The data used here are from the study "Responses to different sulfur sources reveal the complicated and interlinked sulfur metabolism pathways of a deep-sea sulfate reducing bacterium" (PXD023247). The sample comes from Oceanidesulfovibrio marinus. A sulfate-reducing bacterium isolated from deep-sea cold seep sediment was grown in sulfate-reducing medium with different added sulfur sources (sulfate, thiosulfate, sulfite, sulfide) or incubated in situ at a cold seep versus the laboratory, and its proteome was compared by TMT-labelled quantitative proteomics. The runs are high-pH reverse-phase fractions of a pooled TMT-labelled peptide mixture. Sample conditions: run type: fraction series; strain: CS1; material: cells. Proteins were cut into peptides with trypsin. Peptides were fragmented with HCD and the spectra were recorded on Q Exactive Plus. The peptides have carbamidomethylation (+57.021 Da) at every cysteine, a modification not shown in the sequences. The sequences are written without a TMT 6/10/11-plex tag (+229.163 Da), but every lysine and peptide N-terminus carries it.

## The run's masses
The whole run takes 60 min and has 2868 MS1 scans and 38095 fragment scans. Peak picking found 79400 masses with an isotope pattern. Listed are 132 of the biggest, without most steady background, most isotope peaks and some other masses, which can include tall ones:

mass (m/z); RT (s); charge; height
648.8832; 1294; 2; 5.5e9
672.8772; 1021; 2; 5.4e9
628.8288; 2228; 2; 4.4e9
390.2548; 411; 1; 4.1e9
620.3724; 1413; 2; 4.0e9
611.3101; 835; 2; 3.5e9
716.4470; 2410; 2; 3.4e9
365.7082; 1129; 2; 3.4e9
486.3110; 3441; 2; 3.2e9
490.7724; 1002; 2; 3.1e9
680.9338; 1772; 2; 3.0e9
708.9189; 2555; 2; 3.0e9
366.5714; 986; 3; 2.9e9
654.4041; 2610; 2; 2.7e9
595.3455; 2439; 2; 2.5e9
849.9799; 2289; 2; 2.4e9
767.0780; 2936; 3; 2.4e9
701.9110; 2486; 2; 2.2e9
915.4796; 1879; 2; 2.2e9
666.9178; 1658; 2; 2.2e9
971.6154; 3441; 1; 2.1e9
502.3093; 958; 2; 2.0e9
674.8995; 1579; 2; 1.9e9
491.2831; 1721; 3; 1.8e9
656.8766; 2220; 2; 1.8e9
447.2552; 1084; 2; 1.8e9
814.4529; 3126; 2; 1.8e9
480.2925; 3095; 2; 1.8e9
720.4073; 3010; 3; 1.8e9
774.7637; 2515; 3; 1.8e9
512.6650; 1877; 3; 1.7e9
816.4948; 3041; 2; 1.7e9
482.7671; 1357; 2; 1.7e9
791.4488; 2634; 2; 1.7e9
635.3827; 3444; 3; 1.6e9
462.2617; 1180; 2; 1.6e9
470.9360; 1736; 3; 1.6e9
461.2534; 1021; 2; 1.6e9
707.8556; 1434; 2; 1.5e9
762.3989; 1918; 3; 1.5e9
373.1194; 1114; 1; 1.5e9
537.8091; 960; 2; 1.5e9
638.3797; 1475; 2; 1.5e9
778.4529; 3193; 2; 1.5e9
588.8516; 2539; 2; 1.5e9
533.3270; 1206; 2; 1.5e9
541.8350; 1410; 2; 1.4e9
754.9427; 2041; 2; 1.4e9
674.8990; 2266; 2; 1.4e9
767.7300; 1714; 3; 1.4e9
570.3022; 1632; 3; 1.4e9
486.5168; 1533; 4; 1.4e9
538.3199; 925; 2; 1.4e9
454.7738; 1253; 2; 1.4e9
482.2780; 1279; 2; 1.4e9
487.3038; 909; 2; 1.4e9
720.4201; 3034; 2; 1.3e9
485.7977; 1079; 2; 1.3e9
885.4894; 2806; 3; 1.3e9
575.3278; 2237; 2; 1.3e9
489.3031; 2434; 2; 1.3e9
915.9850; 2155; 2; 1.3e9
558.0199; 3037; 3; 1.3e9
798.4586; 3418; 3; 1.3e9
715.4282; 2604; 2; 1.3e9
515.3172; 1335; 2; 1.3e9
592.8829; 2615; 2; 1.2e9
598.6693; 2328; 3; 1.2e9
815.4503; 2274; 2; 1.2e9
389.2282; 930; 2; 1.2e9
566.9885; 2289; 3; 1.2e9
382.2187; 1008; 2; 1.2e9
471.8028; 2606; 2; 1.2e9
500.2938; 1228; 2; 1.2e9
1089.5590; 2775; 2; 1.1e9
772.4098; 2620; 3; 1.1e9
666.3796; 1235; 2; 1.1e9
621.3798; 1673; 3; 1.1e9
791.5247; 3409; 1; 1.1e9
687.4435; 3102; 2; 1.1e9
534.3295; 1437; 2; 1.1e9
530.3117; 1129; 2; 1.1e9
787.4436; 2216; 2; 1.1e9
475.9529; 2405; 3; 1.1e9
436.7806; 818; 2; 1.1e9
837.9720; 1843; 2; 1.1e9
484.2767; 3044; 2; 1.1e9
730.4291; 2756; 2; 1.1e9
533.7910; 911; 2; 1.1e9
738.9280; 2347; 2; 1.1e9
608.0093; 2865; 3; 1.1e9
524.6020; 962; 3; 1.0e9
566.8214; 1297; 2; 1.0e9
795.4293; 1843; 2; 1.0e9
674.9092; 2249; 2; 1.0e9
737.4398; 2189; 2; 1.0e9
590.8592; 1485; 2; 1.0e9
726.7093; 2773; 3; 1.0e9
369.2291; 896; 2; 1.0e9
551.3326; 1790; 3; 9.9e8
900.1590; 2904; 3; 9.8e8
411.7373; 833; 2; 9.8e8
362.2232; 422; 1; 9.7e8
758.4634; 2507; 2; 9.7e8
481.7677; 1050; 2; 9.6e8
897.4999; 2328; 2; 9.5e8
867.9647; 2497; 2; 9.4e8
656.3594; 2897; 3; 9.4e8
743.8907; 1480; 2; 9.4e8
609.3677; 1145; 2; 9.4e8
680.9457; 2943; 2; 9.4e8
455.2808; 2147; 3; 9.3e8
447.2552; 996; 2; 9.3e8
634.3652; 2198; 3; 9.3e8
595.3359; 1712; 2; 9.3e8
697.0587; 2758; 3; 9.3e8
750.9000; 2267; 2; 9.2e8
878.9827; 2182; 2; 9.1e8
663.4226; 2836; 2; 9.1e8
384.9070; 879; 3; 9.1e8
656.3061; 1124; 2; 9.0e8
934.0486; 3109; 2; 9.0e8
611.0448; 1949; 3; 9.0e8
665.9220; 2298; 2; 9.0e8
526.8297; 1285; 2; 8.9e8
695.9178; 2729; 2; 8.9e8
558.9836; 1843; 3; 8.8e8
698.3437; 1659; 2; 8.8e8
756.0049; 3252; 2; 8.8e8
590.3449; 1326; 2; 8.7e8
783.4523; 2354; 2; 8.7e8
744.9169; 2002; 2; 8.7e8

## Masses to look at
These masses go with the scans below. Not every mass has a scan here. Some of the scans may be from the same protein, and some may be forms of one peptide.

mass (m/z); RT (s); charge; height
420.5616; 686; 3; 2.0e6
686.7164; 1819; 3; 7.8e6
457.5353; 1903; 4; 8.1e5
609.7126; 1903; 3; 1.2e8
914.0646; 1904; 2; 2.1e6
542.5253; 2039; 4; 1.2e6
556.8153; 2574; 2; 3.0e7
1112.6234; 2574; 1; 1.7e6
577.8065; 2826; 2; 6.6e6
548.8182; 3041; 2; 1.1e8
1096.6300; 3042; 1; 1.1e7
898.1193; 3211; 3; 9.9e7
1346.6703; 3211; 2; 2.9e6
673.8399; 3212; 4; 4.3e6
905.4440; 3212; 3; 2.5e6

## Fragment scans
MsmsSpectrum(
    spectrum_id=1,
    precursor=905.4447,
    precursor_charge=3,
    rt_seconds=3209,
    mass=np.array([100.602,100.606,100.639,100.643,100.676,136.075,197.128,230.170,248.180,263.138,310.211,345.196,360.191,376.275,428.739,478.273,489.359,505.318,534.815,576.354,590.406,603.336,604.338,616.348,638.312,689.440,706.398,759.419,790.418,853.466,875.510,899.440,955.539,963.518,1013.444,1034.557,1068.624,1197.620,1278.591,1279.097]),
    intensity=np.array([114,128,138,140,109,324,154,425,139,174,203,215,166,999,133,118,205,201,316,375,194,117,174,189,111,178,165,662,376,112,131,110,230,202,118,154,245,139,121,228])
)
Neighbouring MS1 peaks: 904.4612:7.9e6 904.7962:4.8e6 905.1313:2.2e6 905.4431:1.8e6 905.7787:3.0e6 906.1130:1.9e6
Fragment matches: y1 +K (376.28) | y2 +E (505.32) | y3 +A (576.35) | y4 +I (689.44) | y6 +GE (875.51) | b1 +D (345.20) | b4 +FTL (706.40) | b5 +F (853.47) | precursor-H2O+++ (899.44) | whole tag (230.17)
Top hit: DFTLFSGGAGGAEACFGEIAEK and a sodium ion in place of a proton (+21.982 Da), position not fixed by the fragments, probability 0.40
From: Uncharacterized protein (DQK91_10590, A0A6P1ZGX4), if the peptide is right

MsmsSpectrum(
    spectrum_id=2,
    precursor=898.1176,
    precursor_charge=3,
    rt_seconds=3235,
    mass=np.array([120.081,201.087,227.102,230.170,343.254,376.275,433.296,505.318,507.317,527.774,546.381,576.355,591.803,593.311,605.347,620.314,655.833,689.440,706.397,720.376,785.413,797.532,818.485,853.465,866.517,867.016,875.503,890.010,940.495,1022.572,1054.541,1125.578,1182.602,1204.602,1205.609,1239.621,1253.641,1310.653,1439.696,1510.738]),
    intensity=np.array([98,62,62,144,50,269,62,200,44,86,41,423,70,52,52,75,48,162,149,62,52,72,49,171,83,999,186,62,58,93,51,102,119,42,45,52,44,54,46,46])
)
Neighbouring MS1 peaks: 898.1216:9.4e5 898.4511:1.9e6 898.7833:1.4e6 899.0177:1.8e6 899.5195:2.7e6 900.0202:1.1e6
Fragment matches: y1 +K (376.28) | y2 +E (505.32) | y3 +A (576.36) | y4 +I (689.44) | y5 +E (818.49) | y6 +G (875.50) | y7 +F (1022.57) | y8++ +C (591.80) | y9 +A (1253.64) | b3 +DFT (593.31) | b4 +L (706.40) | b5 +F (853.47) | b6 +S (940.50) | b8 +GG (1054.54) | b9 +A (1125.58) | b10 +G (1182.60) | b11 +G (1239.62) | b12 +A (1310.65) | b13 +E (1439.70) | b14 +A (1510.74) | int AE (201.09) | Imm-F (120.08) | whole tag (230.17)
Top hit: DFTLFSGGAGGAEACFGEIAEK, probability 0.99
From: Uncharacterized protein (DQK91_10590, A0A6P1ZGX4)

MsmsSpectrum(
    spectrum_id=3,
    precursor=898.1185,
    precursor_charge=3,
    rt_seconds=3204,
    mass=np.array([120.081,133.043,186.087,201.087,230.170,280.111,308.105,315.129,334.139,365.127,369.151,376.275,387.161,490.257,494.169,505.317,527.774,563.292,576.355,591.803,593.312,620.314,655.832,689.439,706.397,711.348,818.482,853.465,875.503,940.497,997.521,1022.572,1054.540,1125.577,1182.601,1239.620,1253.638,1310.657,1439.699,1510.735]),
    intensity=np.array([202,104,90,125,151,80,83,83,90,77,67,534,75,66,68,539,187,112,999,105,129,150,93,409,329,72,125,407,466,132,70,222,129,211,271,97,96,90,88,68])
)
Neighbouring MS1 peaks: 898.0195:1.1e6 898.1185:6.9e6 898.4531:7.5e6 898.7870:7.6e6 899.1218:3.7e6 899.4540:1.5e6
Same precursor as scan 2. The peaks in common include scan 2's y2, y3, y4, y5, y6, y7, y8++ and y9.
Fragment matches: y1 +K (376.28) | y2 +E (505.32) | y3 +A (576.36) | y4 +I (689.44) | y5 +E (818.48) | y6 +G (875.50) | y7 +F (1022.57) | y8++ +C (591.80) | y9 +A (1253.64) | b3 +DFT (593.31) | b4 +L (706.40) | b5 +F (853.47) | b6 +S (940.50) | b7 +G (997.52) | b8 +G (1054.54) | b9 +A (1125.58) | b10 +G (1182.60) | b11 +G (1239.62) | b12 +A (1310.66) | b13 +E (1439.70) | b14 +A (1510.74) | int GGA (186.09) | int AE (201.09) | int CF-CO (280.11) | int CF (308.11) | int GGAE (315.13) | int FGE (334.14) | int CFG (365.13) | int CFGE (494.17) | Imm-F (120.08) | Imm-C(cam) (133.04) | whole tag (230.17)
Top hit: DFTLFSGGAGGAEACFGEIAEK, probability 0.99
From: Uncharacterized protein (DQK91_10590, A0A6P1ZGX4)

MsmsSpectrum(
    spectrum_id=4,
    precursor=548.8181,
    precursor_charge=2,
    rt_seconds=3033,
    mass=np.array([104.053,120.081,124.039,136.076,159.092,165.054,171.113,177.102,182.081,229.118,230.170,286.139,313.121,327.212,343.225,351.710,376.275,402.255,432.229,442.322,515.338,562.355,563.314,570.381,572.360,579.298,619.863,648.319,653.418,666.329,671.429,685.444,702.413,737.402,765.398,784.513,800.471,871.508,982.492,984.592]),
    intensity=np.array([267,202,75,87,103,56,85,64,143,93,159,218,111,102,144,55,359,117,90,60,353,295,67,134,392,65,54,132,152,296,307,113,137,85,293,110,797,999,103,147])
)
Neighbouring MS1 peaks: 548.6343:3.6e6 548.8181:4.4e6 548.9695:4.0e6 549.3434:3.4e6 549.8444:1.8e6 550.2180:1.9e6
Fragment matches: y1 +Y (182.08) | y2 +M (313.12) | b2 +VL (442.32) | b3 +Q (570.38) | b4 +T (671.43) | b5 +I (784.51) | b4-H2O (653.42) | Imm-M (104.05) | Imm-Y (136.08) | whole tag (230.17)
Top hit: VLQTIMY, probability 0.98
From: Uncharacterized protein (DQK91_10590, A0A6P1ZGX4)

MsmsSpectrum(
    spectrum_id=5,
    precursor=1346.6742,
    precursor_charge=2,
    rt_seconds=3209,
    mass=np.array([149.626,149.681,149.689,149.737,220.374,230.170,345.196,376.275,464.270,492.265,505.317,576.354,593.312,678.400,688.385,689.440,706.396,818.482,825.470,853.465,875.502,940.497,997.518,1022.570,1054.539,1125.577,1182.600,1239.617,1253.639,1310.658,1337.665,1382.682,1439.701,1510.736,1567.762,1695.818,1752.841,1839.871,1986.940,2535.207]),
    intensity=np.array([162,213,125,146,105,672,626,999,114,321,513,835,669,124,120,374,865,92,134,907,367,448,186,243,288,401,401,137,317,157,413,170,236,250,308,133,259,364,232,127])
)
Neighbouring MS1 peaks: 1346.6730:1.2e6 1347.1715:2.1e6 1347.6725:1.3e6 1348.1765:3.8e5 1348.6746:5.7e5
The same neutral mass as scan 3, at another charge and at about the same time. Shared peaks include that scan's y1, y2, y3, y4, y5, y6, y7 and y9.
Fragment matches: y1 +K (376.28) | y2 +E (505.32) | y3 +A (576.35) | y4 +I (689.44) | y5 +E (818.48) | y6 +G (875.50) | y7 +F (1022.57) | y9 +AC (1253.64) | y10 +E (1382.68) | y13 +GGA (1567.76) | y15 +GA (1695.82) | y16 +G (1752.84) | y17 +S (1839.87) | y18 +F (1986.94) | b1 +D (345.20) | b2 +F (492.27) | b3 +T (593.31) | b4 +L (706.40) | b5 +F (853.47) | b6 +S (940.50) | b7 +G (997.52) | b8 +G (1054.54) | b9 +A (1125.58) | b10 +G (1182.60) | b11 +G (1239.62) | b12 +A (1310.66) | b13 +E (1439.70) | b14 +A (1510.74) | b4-H2O (688.39) | a2 (464.27) | a4 (678.40) | a5 (825.47) | precursor-H2O++ (1337.67) | whole tag (230.17)
Top hit: DFTLFSGGAGGAEACFGEIAEK, probability 0.99
From: Uncharacterized protein (DQK91_10590, A0A6P1ZGX4)

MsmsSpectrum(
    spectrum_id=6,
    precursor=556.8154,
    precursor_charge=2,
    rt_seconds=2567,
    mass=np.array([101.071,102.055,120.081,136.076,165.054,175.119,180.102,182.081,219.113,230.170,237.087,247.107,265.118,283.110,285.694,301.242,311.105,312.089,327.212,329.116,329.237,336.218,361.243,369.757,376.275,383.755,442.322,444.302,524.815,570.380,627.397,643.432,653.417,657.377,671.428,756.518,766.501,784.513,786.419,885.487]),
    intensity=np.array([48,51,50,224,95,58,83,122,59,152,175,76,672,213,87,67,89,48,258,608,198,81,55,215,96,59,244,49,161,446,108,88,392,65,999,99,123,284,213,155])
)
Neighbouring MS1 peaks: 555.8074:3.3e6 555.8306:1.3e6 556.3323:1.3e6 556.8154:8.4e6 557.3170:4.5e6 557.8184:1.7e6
Against scan 4, this peptide measures about 15.99 Da heavier. Recurring here: that scan's b2, b3, b4, b5 and y1. Moved by the same mass: that scan's y2 to 329.12.
Fragment matches: y1 +Y (182.08) | y2 +M[Oxidation] (329.12) | b1 +V (329.24) | b2 +L (442.32) | b3 +Q (570.38) | b4 +T (671.43) | b5 +I (784.51) | y2-CH4SO (265.12) | y2-H2O (311.11) | b4-H2O (653.42) | b5-H2O (766.50) | a1 (301.24) | a4 (643.43) | a5 (756.52) | precursor-CH4SO++ (524.82) | Imm-Q (101.07) | Imm-Y (136.08) | whole tag (230.17)
Top hit: VLQTIM[Oxidation]Y, probability 0.99
From: Uncharacterized protein (DQK91_10590, A0A6P1ZGX4)

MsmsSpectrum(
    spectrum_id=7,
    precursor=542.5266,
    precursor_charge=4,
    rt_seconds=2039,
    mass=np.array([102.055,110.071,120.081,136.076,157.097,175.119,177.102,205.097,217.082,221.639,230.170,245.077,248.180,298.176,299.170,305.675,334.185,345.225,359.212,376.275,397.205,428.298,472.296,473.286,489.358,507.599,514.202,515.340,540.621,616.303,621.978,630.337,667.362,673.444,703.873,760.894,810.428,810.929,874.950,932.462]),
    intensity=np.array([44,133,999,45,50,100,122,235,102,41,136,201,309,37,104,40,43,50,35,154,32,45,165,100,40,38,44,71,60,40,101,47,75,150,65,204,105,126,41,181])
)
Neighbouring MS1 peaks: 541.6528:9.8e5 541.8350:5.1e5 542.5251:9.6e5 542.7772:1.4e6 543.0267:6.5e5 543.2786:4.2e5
Fragment matches: y1 +R (175.12) | y3 +VA (345.23) | y4 +Q (473.29) | y5++ +H (305.68) | y6 +G (667.36) | y6++ (334.19) | int QVA (299.17) | Imm-E (102.06) | Imm-H (110.07) | Imm-F (120.08) | whole tag (230.17)
Top hit: FGVN[Deamidated]EVNFSFEGHQVAR, probability 0.25 / FGVNEVN[Deamidated]FSFEGHQVAR, probability 0.20
From: Uncharacterized protein (DQK91_10590, A0A6P1ZGX4), if the peptide is right

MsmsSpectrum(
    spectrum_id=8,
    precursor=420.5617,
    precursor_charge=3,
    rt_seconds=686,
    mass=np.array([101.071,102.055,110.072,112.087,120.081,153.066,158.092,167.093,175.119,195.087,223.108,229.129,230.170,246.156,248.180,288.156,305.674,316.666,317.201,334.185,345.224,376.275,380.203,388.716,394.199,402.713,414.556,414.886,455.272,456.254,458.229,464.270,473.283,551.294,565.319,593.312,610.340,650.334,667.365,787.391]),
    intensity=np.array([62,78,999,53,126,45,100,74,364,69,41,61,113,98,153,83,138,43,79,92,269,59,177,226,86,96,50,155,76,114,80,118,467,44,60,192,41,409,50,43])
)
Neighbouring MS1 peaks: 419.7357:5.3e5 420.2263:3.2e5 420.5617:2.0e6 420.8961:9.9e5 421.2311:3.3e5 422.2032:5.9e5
Fragment matches: y1 +R (175.12) | y2 +A (246.16) | y3 +V (345.22) | y4 +Q (473.28) | y5 +H (610.34) | y5++ (305.67) | y6 +G (667.37) | y6++ (334.19) | b1 +S (317.20) | b2 +F (464.27) | b3 +E (593.31) | b4 +G (650.33) | b5 +H (787.39) | b5++ (394.20) | b6++ +Q (458.23) | y1-NH3 (158.09) | y2-NH3 (229.13) | y4-H2O (455.27) | y4-NH3 (456.25) | a3 (565.32) | precursor-H2O+++ (414.56) | precursor-NH3+++ (414.89) | int GH-CO (167.09) | int GH (195.09) | Imm-Q (101.07) | Imm-E (102.06) | Imm-H (110.07) | Imm-R-NH3 (112.09) | Imm-F (120.08) | whole tag (230.17)
Top hit: SFEGHQVAR, probability 0.99
From: Uncharacterized protein (DQK91_10590, A0A6P1ZGX4)

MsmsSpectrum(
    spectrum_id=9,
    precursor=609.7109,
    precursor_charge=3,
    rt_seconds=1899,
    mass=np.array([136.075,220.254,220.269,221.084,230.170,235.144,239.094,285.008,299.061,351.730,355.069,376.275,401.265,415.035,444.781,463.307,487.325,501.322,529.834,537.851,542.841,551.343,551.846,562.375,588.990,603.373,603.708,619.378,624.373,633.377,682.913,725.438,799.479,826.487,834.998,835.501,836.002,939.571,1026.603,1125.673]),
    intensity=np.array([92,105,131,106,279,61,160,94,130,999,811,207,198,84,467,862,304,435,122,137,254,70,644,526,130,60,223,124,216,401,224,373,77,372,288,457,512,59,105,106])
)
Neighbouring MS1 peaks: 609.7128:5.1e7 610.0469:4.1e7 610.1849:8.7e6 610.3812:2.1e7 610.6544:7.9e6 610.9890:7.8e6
Fragment matches: y1 +K (376.28) | y2 +S (463.31) | y3 +V (562.38) | y4 +Y (725.44) | y5 +T (826.49) | y6 +L (939.57) | y7 +S (1026.60) | y8 +V (1125.67) | b2++ +KD (351.73) | b3++ +V (401.27) | b4++ +S (444.78) | b5++ +L (501.32) | b6++ +T (551.85) | b7++ +Y (633.38) | b8++ +V (682.91) | b6-H2O++ (542.84) | b7-H2O++ (624.37) | precursor-H2O+++ (603.71) | Imm-Y (136.08) | whole tag (230.17)
Top hit: KDVSLTYVSK, probability 0.99
From: Uncharacterized protein (DQK91_10590, A0A6P1ZGX4)

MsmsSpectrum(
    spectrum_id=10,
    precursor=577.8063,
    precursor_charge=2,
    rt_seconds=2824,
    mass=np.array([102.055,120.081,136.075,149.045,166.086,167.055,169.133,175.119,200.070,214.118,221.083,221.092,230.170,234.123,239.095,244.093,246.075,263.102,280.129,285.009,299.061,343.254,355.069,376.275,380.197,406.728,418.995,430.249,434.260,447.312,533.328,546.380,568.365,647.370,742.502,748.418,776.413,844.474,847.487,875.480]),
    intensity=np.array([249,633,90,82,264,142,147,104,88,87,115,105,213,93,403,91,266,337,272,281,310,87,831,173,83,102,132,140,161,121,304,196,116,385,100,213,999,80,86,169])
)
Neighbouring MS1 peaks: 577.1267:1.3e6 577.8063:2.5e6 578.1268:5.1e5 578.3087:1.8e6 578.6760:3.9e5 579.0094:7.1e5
Fragment matches: y1 +F (166.09) | y2 +N (280.13) | b2 +FG (434.26) | b3 +V (533.33) | b4 +N (647.37) | b5 +E (776.41) | b6 +V (875.48) | y2-NH3 (263.10) | a5 (748.42) | a6 (847.49) | Imm-E (102.06) | Imm-F (120.08) | whole tag (230.17)
Top hit: FGVNEVNF, probability 0.99
From: Uncharacterized protein (DQK91_10590, A0A6P1ZGX4)

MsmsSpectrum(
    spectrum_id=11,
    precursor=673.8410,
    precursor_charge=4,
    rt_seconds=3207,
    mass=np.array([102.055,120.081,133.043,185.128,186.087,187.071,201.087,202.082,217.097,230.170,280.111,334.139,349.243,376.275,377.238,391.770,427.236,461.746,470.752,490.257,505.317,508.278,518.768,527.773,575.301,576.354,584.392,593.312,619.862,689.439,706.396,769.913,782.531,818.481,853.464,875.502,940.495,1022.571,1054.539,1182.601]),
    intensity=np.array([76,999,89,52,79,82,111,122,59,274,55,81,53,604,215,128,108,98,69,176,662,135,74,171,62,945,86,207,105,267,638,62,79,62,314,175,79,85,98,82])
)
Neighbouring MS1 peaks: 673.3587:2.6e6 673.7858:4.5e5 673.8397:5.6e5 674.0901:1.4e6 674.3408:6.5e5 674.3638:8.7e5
The same neutral mass as scan 5, in a different charge state and at about the same time. The peaks in common include scan 5's b10, y1, y2, y3, y4, y5, y6 and y7.
Fragment matches: y1 +K (376.28) | y2 +E (505.32) | y3 +A (576.35) | y4 +I (689.44) | y5 +E (818.48) | y6 +G (875.50) | y7 +F (1022.57) | b3 +DFT (593.31) | b4 +L (706.40) | b5 +F (853.46) | b6 +S (940.50) | b8 +GG (1054.54) | b10 +AG (1182.60) | b3-H2O (575.30) | int IA (185.13) | int GGA (186.09) | int GE (187.07) | int AE (201.09) | int SGG (202.08) | int FGE (334.14) | Imm-E (102.06) | Imm-F (120.08) | Imm-C(cam) (133.04) | whole tag (230.17)
Top hit: DFTLFSGGAGGAEACFGEIAEK, probability 0.98
From: Uncharacterized protein (DQK91_10590, A0A6P1ZGX4)

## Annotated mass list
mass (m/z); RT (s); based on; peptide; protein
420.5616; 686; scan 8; SFEGHQVAR; Uncharacterized protein (A0A6P1ZGX4)
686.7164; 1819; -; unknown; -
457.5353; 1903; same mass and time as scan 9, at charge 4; KDVSLTYVSK; Uncharacterized protein (A0A6P1ZGX4)
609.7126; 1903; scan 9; KDVSLTYVSK; Uncharacterized protein (A0A6P1ZGX4)
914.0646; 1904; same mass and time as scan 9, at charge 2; KDVSLTYVSK; Uncharacterized protein (A0A6P1ZGX4)
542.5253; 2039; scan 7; FGVN[Deamidated]EVNFSFEGHQVAR (only a guess); Uncharacterized protein (A0A6P1ZGX4), if the peptide is right
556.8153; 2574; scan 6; VLQTIM[Oxidation]Y; Uncharacterized protein (A0A6P1ZGX4)
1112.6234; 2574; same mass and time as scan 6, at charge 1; VLQTIM[Oxidation]Y; Uncharacterized protein (A0A6P1ZGX4)
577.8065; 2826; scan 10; FGVNEVNF; Uncharacterized protein (A0A6P1ZGX4)
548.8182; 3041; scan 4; VLQTIMY; Uncharacterized protein (A0A6P1ZGX4)
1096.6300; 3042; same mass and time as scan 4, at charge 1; VLQTIMY; Uncharacterized protein (A0A6P1ZGX4)
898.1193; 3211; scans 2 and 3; DFTLFSGGAGGAEACFGEIAEK; Uncharacterized protein (A0A6P1ZGX4)
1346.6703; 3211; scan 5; DFTLFSGGAGGAEACFGEIAEK; Uncharacterized protein (A0A6P1ZGX4)
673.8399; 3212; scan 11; DFTLFSGGAGGAEACFGEIAEK; Uncharacterized protein (A0A6P1ZGX4)
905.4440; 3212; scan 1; DFTLFSGGAGGAEACFGEIAEK + a sodium ion in place of a proton (+21.982 Da) (site open) (only a guess); Uncharacterized protein (A0A6P1ZGX4), if the peptide is right

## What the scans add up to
- Scans 2, 3, 4, 5, 6, 8, 9, 10 and 11: 5 peptides of Uncharacterized protein (DQK91_10590, A0A6P1ZGX4). These scans cover residues 6-44, 59-68 and 83-89 of its 183 residues. Scans 1 and 7 may belong here too.